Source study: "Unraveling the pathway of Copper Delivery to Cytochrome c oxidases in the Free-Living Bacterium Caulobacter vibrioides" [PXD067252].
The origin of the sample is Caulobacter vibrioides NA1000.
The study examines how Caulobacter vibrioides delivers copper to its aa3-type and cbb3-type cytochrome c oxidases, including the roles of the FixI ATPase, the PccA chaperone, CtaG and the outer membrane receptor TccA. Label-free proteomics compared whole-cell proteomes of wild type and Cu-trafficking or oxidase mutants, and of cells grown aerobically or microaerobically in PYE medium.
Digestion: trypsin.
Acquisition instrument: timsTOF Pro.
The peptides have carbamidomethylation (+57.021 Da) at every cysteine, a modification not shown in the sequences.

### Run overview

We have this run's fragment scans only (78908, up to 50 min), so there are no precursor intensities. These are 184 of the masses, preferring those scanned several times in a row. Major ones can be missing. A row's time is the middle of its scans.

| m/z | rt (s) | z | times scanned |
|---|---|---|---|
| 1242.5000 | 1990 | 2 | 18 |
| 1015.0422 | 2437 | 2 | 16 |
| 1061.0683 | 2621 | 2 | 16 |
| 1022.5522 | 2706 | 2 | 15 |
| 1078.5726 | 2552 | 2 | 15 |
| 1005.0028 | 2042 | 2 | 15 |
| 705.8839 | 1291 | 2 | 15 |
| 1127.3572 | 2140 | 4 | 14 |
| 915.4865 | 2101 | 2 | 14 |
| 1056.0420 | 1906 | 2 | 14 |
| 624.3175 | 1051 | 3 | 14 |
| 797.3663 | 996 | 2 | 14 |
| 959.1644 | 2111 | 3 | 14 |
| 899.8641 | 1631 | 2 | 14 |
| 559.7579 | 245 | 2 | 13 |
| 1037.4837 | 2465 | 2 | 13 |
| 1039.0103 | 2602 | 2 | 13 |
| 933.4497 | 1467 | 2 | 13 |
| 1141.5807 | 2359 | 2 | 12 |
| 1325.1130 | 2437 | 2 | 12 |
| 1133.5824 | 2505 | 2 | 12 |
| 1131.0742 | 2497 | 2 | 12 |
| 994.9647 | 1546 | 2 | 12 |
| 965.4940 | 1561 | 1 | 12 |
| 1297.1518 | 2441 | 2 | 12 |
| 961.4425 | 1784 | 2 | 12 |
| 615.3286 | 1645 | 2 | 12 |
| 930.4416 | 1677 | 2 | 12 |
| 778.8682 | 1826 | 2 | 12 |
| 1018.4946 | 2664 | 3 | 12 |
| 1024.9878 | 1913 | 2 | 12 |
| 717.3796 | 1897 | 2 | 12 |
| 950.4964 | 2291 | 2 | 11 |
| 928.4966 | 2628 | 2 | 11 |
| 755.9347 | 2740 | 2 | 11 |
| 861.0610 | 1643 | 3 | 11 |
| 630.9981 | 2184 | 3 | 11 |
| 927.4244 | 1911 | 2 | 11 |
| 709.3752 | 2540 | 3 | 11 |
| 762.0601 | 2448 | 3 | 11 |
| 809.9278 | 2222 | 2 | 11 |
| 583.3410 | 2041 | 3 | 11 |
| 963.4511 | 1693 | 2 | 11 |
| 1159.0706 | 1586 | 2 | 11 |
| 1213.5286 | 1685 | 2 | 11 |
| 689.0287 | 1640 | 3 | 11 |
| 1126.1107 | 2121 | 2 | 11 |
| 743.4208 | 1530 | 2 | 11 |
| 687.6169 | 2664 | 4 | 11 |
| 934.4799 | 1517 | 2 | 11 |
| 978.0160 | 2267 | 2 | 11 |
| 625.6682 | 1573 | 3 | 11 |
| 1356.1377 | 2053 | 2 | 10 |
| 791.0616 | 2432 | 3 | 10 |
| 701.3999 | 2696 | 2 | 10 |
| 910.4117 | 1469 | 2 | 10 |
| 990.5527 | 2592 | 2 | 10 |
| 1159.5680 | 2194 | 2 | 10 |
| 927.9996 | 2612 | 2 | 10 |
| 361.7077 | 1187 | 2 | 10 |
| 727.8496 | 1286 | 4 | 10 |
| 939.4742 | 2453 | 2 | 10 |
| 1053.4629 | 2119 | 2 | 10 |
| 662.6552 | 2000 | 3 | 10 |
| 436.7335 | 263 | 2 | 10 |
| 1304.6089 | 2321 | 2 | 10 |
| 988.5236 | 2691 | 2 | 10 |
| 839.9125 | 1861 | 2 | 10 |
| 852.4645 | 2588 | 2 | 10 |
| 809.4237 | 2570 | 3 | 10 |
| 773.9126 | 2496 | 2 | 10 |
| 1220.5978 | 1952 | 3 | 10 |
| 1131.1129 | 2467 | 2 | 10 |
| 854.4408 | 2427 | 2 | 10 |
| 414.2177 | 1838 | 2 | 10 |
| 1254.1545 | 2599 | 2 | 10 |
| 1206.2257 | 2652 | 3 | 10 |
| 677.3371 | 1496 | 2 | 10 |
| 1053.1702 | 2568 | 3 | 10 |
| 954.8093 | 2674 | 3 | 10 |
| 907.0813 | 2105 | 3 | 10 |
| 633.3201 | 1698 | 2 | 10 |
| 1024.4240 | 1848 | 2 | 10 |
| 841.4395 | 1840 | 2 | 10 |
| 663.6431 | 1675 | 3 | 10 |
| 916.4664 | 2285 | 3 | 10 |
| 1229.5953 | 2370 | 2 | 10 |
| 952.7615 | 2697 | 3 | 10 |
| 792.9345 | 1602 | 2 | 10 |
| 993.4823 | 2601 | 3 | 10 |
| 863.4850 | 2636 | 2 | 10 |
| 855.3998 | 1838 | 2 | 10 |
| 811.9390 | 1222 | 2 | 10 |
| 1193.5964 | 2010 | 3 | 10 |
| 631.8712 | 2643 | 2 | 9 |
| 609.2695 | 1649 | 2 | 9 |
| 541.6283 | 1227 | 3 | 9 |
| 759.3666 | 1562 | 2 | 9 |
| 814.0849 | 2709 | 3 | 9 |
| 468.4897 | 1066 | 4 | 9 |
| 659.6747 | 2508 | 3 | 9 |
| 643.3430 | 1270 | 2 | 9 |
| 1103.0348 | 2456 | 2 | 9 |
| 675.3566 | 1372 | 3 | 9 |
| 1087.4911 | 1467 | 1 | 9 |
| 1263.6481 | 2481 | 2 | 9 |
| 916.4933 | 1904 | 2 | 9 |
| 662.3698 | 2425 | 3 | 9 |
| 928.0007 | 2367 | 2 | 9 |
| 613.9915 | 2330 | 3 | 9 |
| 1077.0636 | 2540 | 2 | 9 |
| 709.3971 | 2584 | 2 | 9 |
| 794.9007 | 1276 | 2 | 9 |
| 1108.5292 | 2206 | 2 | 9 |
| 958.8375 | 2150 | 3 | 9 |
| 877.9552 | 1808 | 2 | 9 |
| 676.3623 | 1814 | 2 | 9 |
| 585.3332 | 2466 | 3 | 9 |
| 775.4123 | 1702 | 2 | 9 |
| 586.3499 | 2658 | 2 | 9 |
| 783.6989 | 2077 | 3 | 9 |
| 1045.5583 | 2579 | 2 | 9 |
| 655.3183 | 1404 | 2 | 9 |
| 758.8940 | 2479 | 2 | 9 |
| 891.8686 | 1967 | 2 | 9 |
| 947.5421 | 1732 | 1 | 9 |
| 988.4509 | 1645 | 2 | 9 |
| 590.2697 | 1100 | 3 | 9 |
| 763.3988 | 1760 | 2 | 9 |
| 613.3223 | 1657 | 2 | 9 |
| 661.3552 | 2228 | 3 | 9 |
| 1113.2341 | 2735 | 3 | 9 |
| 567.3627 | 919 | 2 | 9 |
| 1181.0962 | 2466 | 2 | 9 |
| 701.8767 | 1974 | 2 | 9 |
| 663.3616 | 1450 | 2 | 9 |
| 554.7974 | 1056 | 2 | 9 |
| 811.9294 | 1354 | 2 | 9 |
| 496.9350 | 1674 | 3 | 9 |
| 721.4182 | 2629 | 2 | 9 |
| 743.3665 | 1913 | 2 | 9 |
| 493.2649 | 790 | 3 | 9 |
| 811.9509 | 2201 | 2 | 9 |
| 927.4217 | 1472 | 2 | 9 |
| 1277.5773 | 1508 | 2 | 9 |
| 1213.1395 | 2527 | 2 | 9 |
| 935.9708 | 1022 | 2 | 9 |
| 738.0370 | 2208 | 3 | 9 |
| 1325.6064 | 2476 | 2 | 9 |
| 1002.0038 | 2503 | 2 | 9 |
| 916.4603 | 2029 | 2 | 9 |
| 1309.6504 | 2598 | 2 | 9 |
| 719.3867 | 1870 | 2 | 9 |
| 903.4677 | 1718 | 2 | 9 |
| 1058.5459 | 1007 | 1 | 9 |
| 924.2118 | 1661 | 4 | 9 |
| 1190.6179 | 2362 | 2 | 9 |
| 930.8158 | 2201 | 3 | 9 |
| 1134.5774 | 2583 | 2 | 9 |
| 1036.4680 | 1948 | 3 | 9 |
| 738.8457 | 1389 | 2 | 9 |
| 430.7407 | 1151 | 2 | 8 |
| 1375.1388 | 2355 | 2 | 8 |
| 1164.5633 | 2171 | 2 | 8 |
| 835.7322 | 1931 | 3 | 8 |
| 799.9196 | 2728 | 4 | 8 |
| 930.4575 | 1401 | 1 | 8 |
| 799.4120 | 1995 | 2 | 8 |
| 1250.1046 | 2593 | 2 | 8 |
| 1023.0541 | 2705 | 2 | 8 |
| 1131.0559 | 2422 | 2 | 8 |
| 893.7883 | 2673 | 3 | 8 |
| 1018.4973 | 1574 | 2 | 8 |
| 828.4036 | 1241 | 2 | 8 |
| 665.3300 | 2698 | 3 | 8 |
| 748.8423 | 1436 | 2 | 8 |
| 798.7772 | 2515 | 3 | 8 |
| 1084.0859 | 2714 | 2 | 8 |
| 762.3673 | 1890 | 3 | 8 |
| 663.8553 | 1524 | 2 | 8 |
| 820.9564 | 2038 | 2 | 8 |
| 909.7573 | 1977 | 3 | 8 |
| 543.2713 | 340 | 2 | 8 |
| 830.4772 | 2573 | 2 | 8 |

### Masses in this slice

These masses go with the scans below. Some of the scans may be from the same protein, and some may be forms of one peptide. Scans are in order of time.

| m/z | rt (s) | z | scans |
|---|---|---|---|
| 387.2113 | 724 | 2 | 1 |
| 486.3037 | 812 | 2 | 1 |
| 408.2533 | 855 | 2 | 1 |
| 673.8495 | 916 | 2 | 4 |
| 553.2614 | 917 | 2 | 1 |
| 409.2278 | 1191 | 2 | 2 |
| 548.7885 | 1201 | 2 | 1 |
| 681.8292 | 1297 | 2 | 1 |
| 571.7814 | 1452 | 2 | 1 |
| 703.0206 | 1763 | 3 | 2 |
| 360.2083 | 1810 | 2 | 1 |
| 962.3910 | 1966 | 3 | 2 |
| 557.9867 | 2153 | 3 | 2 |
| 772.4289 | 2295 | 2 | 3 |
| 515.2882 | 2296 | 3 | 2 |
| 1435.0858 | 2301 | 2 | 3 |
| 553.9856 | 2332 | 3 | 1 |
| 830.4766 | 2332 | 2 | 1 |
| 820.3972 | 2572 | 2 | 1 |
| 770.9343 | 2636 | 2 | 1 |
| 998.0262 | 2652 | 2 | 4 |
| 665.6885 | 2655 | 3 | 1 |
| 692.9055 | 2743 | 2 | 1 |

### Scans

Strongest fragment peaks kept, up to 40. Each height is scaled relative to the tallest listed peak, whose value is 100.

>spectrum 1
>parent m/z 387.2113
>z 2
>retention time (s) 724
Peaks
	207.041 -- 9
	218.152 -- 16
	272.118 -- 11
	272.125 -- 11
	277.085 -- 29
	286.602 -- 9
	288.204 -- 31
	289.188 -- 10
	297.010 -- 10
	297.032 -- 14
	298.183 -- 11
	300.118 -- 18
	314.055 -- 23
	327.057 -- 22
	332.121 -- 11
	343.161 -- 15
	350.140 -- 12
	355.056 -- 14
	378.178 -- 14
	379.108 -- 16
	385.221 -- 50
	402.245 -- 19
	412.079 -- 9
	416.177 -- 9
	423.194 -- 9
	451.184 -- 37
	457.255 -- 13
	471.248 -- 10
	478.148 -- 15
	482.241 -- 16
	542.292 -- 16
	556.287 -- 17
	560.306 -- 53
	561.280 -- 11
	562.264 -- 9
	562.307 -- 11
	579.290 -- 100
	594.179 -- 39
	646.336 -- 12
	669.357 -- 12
Peak identities:
218.15  y2
289.19  y3
471.25  y5-H2O
542.29  y6-H2O
560.31  y6
Rank 1: NVAEAAAK [good]
From: NADH-ubiquinone oxidoreductase subunit (CCNA_03718, A0A0H3CCA7)

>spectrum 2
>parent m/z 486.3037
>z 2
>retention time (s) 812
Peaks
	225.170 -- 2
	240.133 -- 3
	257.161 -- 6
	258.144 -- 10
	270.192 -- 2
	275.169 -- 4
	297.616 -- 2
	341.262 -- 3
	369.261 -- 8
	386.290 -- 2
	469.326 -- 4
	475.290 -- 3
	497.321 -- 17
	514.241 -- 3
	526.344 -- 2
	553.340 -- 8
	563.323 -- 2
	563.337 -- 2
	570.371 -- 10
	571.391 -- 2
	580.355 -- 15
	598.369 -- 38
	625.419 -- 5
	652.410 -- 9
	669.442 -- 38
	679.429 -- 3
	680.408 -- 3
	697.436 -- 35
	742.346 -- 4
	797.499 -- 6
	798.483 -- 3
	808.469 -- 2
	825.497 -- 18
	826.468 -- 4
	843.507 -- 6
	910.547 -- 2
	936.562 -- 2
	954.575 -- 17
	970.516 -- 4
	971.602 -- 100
Peak identities:
257.16  y2-H2O
258.14  y2-NH3
270.19  b2
275.17  y2
341.26  a3
369.26  b3
469.33  a4
475.29  y4
497.32  b4
570.37  a5
580.36  b5-H2O
598.37  b5
669.44  a6
679.43  b6-H2O
680.41  b6-NH3
697.44  b6
797.50  y7-H2O
798.48  y7-NH3
808.47  b7-NH3
825.50  b7
971.60  precursor
Rank 1: RIVQTVQK [firm]
From: RNA polymerase sigma factor RpoD (rpoD, P52324)

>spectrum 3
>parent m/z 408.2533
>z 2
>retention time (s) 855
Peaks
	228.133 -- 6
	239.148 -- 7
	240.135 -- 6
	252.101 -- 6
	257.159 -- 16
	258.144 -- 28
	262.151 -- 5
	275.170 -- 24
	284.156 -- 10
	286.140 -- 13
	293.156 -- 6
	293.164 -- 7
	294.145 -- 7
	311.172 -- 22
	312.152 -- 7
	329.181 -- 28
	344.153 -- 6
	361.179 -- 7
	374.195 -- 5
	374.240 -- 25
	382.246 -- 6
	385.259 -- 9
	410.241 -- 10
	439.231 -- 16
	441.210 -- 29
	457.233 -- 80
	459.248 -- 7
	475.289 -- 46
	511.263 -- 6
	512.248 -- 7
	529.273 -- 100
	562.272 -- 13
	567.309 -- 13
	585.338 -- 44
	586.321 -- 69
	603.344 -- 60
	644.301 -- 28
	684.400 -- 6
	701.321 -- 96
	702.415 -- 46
Peak identities:
257.16  y2-H2O
258.14  y2-NH3
275.17  y2
311.17  int VQT-H2O
329.18  int VQT
374.24  y3
475.29  y4
585.34  y5-H2O
586.32  y5-NH3
603.34  y5
684.40  y6-H2O
702.42  y6
Rank 1: IVQTVQK [firm]
From: RNA polymerase sigma factor RpoD (rpoD, P52324)
Looks chimeric with: LGDAPGER (2+, m/z 407.71): b3 286.14, y5 529.27, y6 644.30, y7 701.32

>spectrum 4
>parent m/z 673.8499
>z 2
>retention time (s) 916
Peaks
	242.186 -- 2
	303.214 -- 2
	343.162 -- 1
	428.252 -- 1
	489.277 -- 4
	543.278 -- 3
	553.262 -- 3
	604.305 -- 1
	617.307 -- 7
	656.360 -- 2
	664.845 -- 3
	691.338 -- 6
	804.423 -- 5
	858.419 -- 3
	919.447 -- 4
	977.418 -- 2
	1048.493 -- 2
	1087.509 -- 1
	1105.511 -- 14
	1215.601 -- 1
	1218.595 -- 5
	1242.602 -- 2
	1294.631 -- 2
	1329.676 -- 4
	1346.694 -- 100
Peak identities:
242.19  b2
303.21  y2
428.25  b4
489.28  y4
543.28  b5
553.26  y10(2+)
604.31  y5
617.31  y11(2+)
656.36  b6
664.85  precursor-H2O(2+)
691.34  y6
804.42  y7
858.42  b8
919.45  y8
1048.49  y9
1087.51  y10-H2O
1105.51  y10
1215.60  y11-H2O
1346.69  precursor
Rank 1: LKGEDLSDADRK [firm]
From: RNA polymerase sigma factor RpoD (rpoD, P52324)

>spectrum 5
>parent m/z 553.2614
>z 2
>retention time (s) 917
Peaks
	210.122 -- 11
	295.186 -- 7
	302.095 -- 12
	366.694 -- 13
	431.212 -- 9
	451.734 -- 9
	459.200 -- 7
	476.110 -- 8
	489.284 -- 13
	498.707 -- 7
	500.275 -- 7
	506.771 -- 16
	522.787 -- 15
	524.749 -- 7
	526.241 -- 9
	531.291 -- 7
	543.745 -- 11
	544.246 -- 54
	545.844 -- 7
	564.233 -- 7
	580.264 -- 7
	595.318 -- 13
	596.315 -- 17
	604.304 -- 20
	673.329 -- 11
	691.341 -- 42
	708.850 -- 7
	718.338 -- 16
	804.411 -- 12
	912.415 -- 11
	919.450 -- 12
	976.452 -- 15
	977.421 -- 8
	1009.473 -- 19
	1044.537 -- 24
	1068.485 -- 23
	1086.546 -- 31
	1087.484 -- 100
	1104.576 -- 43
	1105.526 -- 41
Against scan 4, this peptide measures about 241.18 Da lighter. The peaks in common include scan 4's y4, y5, y6, y7 and y8. Shifted by that mass: scan 4's b5 to 302.10 (b3 here).
Peak identities:
302.10  b3
489.28  y4
524.75  y9(2+)
544.25  precursor-H2O(2+)
604.30  y5
673.33  y6-H2O
691.34  y6
804.41  y7
919.45  y8
Rank 1: GEDLSDADRK [firm]
From: RNA polymerase sigma factor RpoD (rpoD, P52324)

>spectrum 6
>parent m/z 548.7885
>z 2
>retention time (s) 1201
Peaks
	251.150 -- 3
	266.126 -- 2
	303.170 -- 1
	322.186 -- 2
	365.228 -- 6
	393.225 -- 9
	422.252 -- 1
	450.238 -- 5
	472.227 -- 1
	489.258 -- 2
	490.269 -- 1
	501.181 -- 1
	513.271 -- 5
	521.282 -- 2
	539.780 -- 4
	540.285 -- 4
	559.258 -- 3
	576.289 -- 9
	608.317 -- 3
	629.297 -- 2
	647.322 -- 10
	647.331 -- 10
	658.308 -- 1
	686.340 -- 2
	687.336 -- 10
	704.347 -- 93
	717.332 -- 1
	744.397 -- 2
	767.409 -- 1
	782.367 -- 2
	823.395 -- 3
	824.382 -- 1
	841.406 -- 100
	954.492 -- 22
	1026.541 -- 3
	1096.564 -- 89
Peak identities:
251.15  int IH
266.13  int HGA
322.19  int AIH
365.23  a4
393.23  b4
472.23  y4-NH3
489.26  y4
513.27  y10(2+)
521.28  b6
539.78  precursor-H2O(2+)
540.29  precursor-H2O(2+) isotope
559.26  y5-NH3
576.29  y5
608.32  b7
647.32  y6
686.34  y7-H2O
704.35  y7
823.40  y8-H2O
824.38  y8-NH3
841.41  y8
954.49  y9
1096.56  precursor
Rank 1: AAIHGASWGAR [firm]
From: Killing protein CdzD (cdzD, A0A0H3J1I9)

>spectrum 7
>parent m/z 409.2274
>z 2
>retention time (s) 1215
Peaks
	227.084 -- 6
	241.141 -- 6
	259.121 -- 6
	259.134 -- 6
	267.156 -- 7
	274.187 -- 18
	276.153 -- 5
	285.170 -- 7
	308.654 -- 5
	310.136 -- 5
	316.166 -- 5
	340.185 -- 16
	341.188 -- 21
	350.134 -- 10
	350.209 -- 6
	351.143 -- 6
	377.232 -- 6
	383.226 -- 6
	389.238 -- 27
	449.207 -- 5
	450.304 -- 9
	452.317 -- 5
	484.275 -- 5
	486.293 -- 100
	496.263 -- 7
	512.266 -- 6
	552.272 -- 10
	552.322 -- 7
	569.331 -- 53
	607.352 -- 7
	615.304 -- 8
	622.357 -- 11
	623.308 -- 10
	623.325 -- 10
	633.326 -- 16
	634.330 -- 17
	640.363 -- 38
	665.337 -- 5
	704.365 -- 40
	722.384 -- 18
Peak identities:
259.13  y2-NH3
276.15  y2
308.65  y5-NH3(2+)
340.19  int PLE
389.24  y3
486.29  y4
569.33  y5-CH4SO
633.33  y5
640.36  y6-CH4SO
704.37  y6
Rank 1: LAM(ox)PLEK [firm]
From: RNA polymerase sigma factor RpoD (rpoD, P52324)

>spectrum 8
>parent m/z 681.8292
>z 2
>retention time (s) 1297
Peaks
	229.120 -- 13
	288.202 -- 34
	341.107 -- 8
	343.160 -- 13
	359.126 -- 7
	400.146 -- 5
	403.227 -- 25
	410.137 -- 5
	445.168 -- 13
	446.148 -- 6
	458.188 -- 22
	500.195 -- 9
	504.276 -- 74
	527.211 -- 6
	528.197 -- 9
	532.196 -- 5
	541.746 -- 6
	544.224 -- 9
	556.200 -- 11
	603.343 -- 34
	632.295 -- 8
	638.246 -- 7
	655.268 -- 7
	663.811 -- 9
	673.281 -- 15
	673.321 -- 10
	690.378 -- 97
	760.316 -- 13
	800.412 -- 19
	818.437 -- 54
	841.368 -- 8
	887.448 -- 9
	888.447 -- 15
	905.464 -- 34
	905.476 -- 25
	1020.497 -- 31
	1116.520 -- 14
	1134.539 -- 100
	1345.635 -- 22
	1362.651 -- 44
Peak identities:
229.12  b2
288.20  y2
343.16  b3
403.23  y3
445.17  int NDSQ
458.19  b4
504.28  y4
527.21  b5-H2O
528.20  b5-NH3
603.34  y5
632.30  y11(2+)
655.27  b6-H2O
673.28  b6
673.32  precursor-NH3(2+)
690.38  y6
760.32  b7
800.41  y7-H2O
818.44  y7
841.37  b8-H2O
887.45  y8-H2O
888.45  y8-NH3
905.46  y8
1020.50  y9
1116.52  y10-H2O
1134.54  y10
1362.65  precursor
Rank 1: VENDSQSVTDIR [firm]
From: RNA polymerase sigma factor RpoD (rpoD, P52324)

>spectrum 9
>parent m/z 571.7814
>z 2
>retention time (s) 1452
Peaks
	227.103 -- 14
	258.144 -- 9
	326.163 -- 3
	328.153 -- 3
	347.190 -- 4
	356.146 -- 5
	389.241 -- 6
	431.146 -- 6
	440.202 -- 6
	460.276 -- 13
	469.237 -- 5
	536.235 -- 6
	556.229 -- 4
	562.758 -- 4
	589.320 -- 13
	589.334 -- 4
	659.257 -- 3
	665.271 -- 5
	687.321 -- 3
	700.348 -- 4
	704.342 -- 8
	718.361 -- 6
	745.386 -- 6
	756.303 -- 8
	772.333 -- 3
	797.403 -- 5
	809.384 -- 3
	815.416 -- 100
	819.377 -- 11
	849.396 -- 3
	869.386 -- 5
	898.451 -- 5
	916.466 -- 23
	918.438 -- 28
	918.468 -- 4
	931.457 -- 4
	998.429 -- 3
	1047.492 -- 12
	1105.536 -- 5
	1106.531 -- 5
Peak identities:
227.10  b2
258.14  y2-H2O
328.15  b3
347.19  y3
356.15  int PEE
460.28  y4
536.24  b5-H2O
589.32  y5
665.27  b6-H2O
700.35  y6-H2O
718.36  y6
797.40  y7-H2O
815.42  y7
849.40  b8-H2O
898.45  y8-H2O
916.47  y8
Rank 1: EPTPEELAEK [firm]
From: RNA polymerase sigma factor RpoD (rpoD, P52324)

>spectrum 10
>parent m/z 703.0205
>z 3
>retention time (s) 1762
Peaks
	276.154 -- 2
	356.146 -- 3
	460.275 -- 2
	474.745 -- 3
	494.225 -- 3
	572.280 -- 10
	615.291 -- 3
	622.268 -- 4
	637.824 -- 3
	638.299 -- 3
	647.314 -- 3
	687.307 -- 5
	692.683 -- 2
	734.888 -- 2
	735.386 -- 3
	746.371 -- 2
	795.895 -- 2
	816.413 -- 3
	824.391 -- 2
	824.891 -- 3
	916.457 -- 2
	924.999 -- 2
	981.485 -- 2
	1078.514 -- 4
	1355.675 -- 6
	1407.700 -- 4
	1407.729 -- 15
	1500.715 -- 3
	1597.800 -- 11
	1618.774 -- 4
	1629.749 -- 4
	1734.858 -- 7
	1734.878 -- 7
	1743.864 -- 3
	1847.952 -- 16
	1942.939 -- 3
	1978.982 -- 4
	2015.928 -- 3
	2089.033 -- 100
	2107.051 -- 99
Peak identities:
276.15  y2
356.15  int PEE
460.28  y4
622.27  b5-NH3
734.89  y13(2+)
735.39  y13(2+) isotope
824.39  b14(2+)
824.89  b14(2+) isotope
916.46  y8
981.49  y17-NH3(2+)
1355.68  y12
1500.72  b13-H2O
1597.80  y14
1629.75  b14-H2O
1734.86  y15
1847.95  y16
1942.94  b17-H2O
1978.98  y17
2107.05  precursor
Rank 1: QMLHEIGREPTPEELAEK [firm]
From: RNA polymerase sigma factor RpoD (rpoD, P52324)

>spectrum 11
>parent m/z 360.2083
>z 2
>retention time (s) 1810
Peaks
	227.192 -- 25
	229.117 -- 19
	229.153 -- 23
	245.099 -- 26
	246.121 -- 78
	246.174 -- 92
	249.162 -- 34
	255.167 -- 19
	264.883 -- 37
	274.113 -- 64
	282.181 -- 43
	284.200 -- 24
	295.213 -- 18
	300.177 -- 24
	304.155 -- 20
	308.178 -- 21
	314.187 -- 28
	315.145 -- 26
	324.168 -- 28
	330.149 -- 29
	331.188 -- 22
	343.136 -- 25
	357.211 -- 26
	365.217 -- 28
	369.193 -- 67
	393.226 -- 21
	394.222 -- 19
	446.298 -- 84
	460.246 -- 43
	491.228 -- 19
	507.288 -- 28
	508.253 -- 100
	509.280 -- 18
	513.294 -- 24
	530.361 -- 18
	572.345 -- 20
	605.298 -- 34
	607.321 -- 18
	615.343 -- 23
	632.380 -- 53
Peak identities: no ion series assigned
Rank 1: unassigned

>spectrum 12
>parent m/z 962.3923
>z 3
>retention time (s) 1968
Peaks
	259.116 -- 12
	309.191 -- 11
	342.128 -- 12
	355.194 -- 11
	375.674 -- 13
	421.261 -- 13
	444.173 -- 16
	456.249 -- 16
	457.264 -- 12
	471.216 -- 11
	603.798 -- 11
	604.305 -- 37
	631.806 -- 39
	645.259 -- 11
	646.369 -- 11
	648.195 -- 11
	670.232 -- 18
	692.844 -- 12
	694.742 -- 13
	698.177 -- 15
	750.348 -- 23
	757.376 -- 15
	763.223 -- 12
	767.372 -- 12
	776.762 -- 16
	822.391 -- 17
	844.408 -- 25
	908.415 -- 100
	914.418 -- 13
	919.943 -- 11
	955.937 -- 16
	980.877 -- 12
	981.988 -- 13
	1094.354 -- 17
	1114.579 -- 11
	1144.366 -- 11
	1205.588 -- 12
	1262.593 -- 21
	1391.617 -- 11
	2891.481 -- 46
Peak identities:
375.67  y6(2+)
456.25  y4-H2O
631.81  y12(2+)
750.35  y6
908.42  y8
1205.59  y11
1262.59  y12
Rank 1: AEGAEGEDEDDFDDGAGPTVSAM(ox)EGELR [tentative]
From: RNA polymerase sigma factor RpoD (rpoD, P52324), if the peptide is right

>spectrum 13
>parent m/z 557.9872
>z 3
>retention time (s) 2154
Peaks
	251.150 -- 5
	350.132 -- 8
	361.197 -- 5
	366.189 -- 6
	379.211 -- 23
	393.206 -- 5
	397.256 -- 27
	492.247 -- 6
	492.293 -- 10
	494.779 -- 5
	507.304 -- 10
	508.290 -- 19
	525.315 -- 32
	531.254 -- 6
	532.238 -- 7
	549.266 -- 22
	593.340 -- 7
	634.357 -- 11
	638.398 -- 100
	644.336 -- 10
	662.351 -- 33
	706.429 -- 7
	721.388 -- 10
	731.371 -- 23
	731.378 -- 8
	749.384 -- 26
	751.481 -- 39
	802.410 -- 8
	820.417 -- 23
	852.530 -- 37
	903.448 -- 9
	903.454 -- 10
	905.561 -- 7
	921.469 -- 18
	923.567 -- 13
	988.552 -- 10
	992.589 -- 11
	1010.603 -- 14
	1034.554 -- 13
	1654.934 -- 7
Peak identities:
251.15  int HL
350.13  int YEG
366.19  b7-H2O(2+)
379.21  int IQH
397.26  y3
492.25  b4
492.29  int IIQH
507.30  y4-H2O
508.29  y4-NH3
525.32  y4
531.25  b5-H2O
532.24  b5-NH3
549.27  b5
634.36  a6
638.40  y5
644.34  b6-H2O
662.35  b6
721.39  a7
731.37  b7-H2O
749.38  b7
751.48  y6
802.41  b8-H2O
820.42  b8
852.53  y7
903.45  b9-H2O
905.56  y8-H2O
921.47  b9
923.57  y8
992.59  y9-H2O
1010.60  y9
1034.55  b10
Rank 1: KAYEGLSATIIQHLK [firm]
From: RNA polymerase sigma factor RpoD (rpoD, P52324)

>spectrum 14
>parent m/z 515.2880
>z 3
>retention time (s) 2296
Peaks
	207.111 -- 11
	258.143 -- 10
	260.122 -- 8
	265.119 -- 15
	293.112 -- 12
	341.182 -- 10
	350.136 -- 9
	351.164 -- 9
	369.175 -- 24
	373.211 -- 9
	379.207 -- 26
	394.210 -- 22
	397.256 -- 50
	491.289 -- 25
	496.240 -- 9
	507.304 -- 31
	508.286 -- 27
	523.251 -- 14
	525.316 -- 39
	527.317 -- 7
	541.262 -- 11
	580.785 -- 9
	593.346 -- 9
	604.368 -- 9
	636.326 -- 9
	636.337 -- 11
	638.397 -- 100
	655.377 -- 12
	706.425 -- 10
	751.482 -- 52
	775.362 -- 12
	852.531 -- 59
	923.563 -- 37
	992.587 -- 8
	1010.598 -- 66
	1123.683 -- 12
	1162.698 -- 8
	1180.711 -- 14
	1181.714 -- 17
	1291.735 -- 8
Against scan 13, this peptide measures about 128.10 Da lighter. The peaks in common include that scan's y3, y4, y5, y6, y7, y8 and y9.
Peak identities:
207.11  a2
258.14  int GLS
260.12  int SAT
265.12  int YE-CO
293.11  int YE
350.14  int YEG
373.21  int LSAT
379.21  int IQH
397.26  y3
507.30  y4-H2O
508.29  y4-NH3
525.32  y4
638.40  y5
655.38  y12(2+)
751.48  y6
775.36  b8-H2O
852.53  y7
923.56  y8
992.59  y9-H2O
1010.60  y9
1123.68  y10
1162.70  y11-H2O
1180.71  y11
1181.71  y11 isotope
1291.74  y12-H2O
Rank 1: AYEGLSATIIQHLK [firm]
From: RNA polymerase sigma factor RpoD (rpoD, P52324)

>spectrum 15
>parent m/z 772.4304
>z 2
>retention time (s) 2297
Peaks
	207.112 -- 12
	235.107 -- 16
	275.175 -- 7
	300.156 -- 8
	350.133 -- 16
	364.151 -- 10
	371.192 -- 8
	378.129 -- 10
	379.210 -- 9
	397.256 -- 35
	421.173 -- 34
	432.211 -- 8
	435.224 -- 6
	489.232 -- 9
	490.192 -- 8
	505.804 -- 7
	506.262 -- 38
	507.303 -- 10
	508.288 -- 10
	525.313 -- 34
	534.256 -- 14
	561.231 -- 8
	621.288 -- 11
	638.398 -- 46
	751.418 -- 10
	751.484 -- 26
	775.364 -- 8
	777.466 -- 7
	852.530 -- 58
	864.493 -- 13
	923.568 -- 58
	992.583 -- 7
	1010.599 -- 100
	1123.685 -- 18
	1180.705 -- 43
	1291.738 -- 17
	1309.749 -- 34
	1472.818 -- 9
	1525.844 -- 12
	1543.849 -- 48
Same neutral mass as scan 14, in a different charge state and at about the same time. Shared peaks include that scan's y4, y5, y6, y7, y8, y9, y10 and y11.
Peak identities:
207.11  a2
235.11  b2
300.16  int EGL
350.13  int YEG
364.15  b3
379.21  int IQH
397.26  y3
421.17  b4
505.80  y9(2+)
506.26  a5
507.30  y4-H2O
508.29  y4-NH3
525.31  y4
534.26  b5
621.29  b6
638.40  y5
751.48  y6
775.36  b8-H2O
852.53  y7
923.57  y8
992.58  y9-H2O
1010.60  y9
1123.69  y10
1180.71  y11
1291.74  y12-H2O
1309.75  y12
1472.82  y13
1543.85  precursor
Rank 1: AYEGLSATIIQHLK [firm]
From: RNA polymerase sigma factor RpoD (rpoD, P52324)

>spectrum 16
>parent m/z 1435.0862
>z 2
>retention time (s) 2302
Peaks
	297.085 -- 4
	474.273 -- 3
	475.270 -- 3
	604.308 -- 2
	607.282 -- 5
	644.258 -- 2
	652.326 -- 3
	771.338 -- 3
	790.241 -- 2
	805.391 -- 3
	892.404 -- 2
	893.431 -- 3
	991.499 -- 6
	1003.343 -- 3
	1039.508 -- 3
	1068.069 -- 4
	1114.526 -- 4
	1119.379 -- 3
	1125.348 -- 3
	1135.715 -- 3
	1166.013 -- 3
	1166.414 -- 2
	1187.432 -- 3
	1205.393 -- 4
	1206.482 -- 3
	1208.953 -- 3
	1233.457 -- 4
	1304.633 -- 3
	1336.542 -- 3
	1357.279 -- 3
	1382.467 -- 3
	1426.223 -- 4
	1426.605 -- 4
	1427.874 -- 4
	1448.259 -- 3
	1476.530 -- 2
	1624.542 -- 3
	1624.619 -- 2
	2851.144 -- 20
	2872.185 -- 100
Peak identities:
474.27  y4
644.26  b7
805.39  y7
892.40  y8
991.50  y9
1003.34  b10
1206.48  y23(2+)
Rank 1: AEGAEGEDEDDFDDGAGPTVSAMEGELR [good]
From: RNA polymerase sigma factor RpoD (rpoD, P52324)

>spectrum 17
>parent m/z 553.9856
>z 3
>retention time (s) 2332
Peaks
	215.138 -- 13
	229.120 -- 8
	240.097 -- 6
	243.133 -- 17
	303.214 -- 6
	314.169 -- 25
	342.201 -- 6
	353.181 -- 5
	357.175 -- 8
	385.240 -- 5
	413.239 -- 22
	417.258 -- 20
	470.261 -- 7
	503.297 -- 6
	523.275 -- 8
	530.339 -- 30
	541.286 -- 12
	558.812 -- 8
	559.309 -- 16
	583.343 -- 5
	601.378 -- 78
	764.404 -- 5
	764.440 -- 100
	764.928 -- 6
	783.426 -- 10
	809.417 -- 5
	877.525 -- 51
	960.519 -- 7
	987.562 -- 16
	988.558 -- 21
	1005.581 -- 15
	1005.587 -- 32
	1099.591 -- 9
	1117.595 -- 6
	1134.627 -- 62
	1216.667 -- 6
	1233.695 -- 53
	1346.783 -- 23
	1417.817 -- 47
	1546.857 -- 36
Peak identities:
215.14  a2
229.12  int VE
243.13  b2
303.21  y2
314.17  b3
342.20  int LVE
357.18  int VEQ
413.24  int EALV
417.26  y3
470.26  int LVEQ
503.30  y8(2+)
530.34  y4
558.81  y9-H2O(2+)
559.31  y9-NH3(2+)
601.38  y5
764.44  y6
764.93  y13-H2O(2+)
783.43  b7
877.53  y7
988.56  y8-NH3
1005.58  y8
1117.60  y9-NH3
1134.63  y9
1216.67  y10-NH3
1233.70  y10
1346.78  y11
1417.82  y12
1546.86  y13
Rank 1: IEALVEQLYAINKR [firm]
From: RNA polymerase sigma factor RpoD (rpoD, P52324)

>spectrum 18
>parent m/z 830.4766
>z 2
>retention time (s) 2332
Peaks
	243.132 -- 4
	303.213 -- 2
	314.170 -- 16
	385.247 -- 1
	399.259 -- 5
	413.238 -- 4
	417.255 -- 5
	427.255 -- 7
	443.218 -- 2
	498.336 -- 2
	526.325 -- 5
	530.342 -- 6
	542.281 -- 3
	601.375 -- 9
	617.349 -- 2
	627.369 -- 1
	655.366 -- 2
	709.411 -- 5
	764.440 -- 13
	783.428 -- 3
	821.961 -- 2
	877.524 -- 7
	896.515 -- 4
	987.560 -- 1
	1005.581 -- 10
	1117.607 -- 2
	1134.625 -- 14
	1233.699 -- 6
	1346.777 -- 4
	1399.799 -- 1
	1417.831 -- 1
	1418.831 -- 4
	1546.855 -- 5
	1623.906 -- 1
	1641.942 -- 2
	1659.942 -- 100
Same neutral mass as scan 17, at another charge and at about the same time. Shared peaks include scan 17's y5, y6, y7, y8, y9, y10, y11 and y13.
Peak identities:
243.13  b2
303.21  y2
314.17  b3
399.26  a4
413.24  int EALV
417.26  y3
427.26  b4
526.33  b5
530.34  y4
601.38  y5
617.35  y10(2+)
627.37  a6
655.37  b6
709.41  y12(2+)
764.44  y6
783.43  b7
821.96  precursor-NH3(2+)
877.52  y7
896.52  b8
1005.58  y8
1117.61  y9-NH3
1134.63  y9
1233.70  y10
1346.78  y11
1399.80  y12-H2O
1546.86  y13
1659.94  precursor
Rank 1: IEALVEQLYAINKR [firm]
From: RNA polymerase sigma factor RpoD (rpoD, P52324)

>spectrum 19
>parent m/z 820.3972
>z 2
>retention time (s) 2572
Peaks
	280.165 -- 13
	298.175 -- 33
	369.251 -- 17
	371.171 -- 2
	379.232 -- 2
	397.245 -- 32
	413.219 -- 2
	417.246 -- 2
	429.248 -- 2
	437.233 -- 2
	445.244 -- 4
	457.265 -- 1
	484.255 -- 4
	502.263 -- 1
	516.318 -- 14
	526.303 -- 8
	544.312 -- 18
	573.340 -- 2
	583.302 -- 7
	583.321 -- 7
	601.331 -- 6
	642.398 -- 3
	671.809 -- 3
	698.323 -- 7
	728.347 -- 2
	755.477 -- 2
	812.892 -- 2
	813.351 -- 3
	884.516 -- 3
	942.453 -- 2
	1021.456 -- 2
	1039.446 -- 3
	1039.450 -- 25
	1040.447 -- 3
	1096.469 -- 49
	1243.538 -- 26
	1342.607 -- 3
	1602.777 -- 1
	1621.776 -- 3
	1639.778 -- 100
Peak identities:
280.17  b3-H2O
298.18  b3
369.25  a4
379.23  b4-H2O
397.25  b4
417.25  int IVFG
516.32  a5
526.30  b5-H2O
544.31  b5
573.34  a6
583.30  y4
583.32  b6-H2O
601.33  b6
671.81  y11(2+)
698.32  y5
728.35  y12(2+)
813.35  y6
942.45  b9
1039.45  y8
1040.45  y8 isotope
1096.47  y9
1243.54  y10
1342.61  y11
1639.78  precursor
Rank 1: PSIVFGPEDDFFNR [firm]
From: NADH-ubiquinone oxidoreductase subunit (CCNA_03718, A0A0H3CCA7)

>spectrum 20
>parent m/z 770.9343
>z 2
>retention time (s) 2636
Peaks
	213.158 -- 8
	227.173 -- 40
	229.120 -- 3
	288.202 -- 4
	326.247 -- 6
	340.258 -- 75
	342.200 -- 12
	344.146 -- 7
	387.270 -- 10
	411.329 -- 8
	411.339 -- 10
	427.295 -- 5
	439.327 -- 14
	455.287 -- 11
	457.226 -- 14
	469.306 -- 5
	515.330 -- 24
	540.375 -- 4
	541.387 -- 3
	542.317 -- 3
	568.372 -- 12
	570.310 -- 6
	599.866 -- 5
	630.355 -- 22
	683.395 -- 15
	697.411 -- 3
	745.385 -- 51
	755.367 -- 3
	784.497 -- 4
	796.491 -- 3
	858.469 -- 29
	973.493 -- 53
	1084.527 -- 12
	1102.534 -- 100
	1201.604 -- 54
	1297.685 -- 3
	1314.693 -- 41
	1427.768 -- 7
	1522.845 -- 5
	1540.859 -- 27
Peak identities:
213.16  int LV
227.17  b2
229.12  int VE
288.20  y2
340.26  b3
342.20  int LVE
344.15  int VED
387.27  y3
411.33  a4
439.33  b4
455.29  int LLVE
457.23  int LVED
515.33  y4
540.38  a5
568.37  b5
630.36  y5
683.40  b6
745.39  y6
796.49  b7
858.47  y7
973.49  y8
1084.53  y9-H2O
1102.53  y9
1201.60  y10
1314.69  y11
1427.77  y12
1540.86  precursor
Rank 1: LLLVEDIDDQVLR [firm]
From: ATP-dependent protease subunit (CCNA_01522, A0A0H3C7K1)

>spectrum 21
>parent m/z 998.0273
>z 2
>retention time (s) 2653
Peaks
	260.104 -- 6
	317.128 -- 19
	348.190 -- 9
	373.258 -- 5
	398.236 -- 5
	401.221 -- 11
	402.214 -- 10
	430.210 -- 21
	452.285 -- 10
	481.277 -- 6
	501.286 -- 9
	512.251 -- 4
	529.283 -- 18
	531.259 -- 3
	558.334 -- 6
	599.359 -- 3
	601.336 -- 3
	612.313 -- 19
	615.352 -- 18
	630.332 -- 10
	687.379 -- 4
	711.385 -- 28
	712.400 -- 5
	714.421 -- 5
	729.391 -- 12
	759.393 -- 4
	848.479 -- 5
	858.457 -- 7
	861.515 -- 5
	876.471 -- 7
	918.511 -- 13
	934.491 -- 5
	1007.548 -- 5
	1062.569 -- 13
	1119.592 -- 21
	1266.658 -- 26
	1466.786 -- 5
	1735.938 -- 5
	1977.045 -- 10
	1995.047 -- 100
Peak identities:
260.10  b2
317.13  b3
348.19  int TVF
373.26  y3
398.24  int QGLV
402.21  a4
430.21  b4
501.29  a5
512.25  b5-NH3
529.28  b5
558.33  y5
612.31  b6-H2O
615.35  y6
630.33  b6
711.39  b7-H2O
714.42  y7
729.39  b7
858.46  b8-H2O
876.47  b8
918.51  y9
1062.57  y11
1119.59  y12
1266.66  y13
1466.79  y15
1735.94  y18
1995.05  precursor
Rank 1: MQGLVTVFGGSGFVGGQVVR [firm]
From: NADH-ubiquinone oxidoreductase subunit (CCNA_03718, A0A0H3CCA7)

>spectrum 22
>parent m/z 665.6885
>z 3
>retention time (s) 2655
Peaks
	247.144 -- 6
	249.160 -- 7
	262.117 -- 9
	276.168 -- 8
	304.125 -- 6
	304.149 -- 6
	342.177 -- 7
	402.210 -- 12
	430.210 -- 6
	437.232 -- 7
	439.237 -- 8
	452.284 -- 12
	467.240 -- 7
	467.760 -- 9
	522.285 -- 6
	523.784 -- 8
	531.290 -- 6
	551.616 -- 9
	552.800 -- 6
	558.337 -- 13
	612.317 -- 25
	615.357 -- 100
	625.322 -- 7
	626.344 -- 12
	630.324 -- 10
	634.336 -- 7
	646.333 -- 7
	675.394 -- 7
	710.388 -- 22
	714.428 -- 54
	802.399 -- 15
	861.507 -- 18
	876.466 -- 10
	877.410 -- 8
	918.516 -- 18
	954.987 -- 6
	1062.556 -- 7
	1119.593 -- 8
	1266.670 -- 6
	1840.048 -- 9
Same neutral mass as scan 21, in a different charge state and at about the same time. Shared peaks include scan 21's b8, y5, y6, y7, y9, y11, y12 and y13.
Peak identities:
247.14  int VF
262.12  int FGG
342.18  int VGGQ
430.21  b4
558.34  y5
612.32  b6-H2O
615.36  y6
625.32  y13-NH3(2+)
630.32  b6
714.43  y7
861.51  y8
876.47  b8
918.52  y9
1062.56  y11
1119.59  y12
1266.67  y13
Rank 1: MQGLVTVFGGSGFVGGQVVR [firm]
From: NADH-ubiquinone oxidoreductase subunit (CCNA_03718, A0A0H3CCA7)

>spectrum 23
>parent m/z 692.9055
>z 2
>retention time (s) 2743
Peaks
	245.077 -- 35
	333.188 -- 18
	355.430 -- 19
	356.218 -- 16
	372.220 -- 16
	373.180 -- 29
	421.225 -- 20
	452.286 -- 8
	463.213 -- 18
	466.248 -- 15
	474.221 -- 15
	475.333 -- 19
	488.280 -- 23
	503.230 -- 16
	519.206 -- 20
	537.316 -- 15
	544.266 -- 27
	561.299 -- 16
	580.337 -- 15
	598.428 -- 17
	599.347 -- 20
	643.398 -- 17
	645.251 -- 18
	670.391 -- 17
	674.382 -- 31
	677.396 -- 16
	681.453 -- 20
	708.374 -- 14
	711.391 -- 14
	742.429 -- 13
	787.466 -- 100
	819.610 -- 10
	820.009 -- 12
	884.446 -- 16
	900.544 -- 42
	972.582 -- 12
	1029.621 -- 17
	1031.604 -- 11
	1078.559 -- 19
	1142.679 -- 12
Peak identities:
333.19  y3
356.22  b3
561.30  y5
580.34  b5-H2O
674.38  y6
787.47  y7
900.54  y8
1142.68  y10
Rank 1: EILELILVETGR [firm]
From: NADH-ubiquinone oxidoreductase subunit (CCNA_03718, A0A0H3CCA7)

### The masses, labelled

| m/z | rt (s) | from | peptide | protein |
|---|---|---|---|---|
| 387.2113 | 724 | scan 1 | NVAEAAAK | NADH-ubiquinone oxidoreductase subunit (A0A0H3CCA7) |
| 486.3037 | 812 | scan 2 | RIVQTVQK | rpoD |
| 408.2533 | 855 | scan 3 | IVQTVQK | rpoD |
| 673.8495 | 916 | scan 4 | LKGEDLSDADRK | rpoD |
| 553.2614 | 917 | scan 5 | GEDLSDADRK | rpoD |
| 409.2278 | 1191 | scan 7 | LAM(ox)PLEK | rpoD |
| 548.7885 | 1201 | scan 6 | AAIHGASWGAR | cdzD |
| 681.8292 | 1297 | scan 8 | VENDSQSVTDIR | rpoD |
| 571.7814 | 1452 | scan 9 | EPTPEELAEK | rpoD |
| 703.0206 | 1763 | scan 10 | QMLHEIGREPTPEELAEK | rpoD |
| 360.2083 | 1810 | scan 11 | no label | - |
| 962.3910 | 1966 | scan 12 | AEGAEGEDEDDFDDGAGPTVSAM(ox)EGELR (uncertain) | rpoD, if the peptide is right |
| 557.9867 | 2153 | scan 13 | KAYEGLSATIIQHLK | rpoD |
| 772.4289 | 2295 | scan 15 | AYEGLSATIIQHLK | rpoD |
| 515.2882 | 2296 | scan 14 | AYEGLSATIIQHLK | rpoD |
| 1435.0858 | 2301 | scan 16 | AEGAEGEDEDDFDDGAGPTVSAMEGELR | rpoD |
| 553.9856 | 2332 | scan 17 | IEALVEQLYAINKR | rpoD |
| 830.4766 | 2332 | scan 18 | IEALVEQLYAINKR | rpoD |
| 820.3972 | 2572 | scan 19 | PSIVFGPEDDFFNR | NADH-ubiquinone oxidoreductase subunit (A0A0H3CCA7) |
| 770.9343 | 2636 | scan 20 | LLLVEDIDDQVLR | ATP-dependent protease subunit (A0A0H3C7K1) |
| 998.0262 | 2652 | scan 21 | MQGLVTVFGGSGFVGGQVVR | NADH-ubiquinone oxidoreductase subunit (A0A0H3CCA7) |
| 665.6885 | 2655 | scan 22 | MQGLVTVFGGSGFVGGQVVR | NADH-ubiquinone oxidoreductase subunit (A0A0H3CCA7) |
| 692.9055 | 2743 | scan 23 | EILELILVETGR | NADH-ubiquinone oxidoreductase subunit (A0A0H3CCA7) |

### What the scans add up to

- Scans 1, 19, 21, 22 and 23: 4 peptides of NADH-ubiquinone oxidoreductase subunit (CCNA_03718, A0A0H3CCA7). These scans cover residues 1-20, 99-106, 151-164 and 222-233 of its 319 residues.
- Scans 2, 3, 4, 5, 7, 8, 9, 10, 13, 14, 15, 16, 17 and 18: 12 peptides of RNA polymerase sigma factor RpoD (rpoD, P52324). These scans cover residues 216-243, 272-297, 306-319, 369-380, 399-406 and 508-532 of its 652 residues. Scan 12 may belong here too.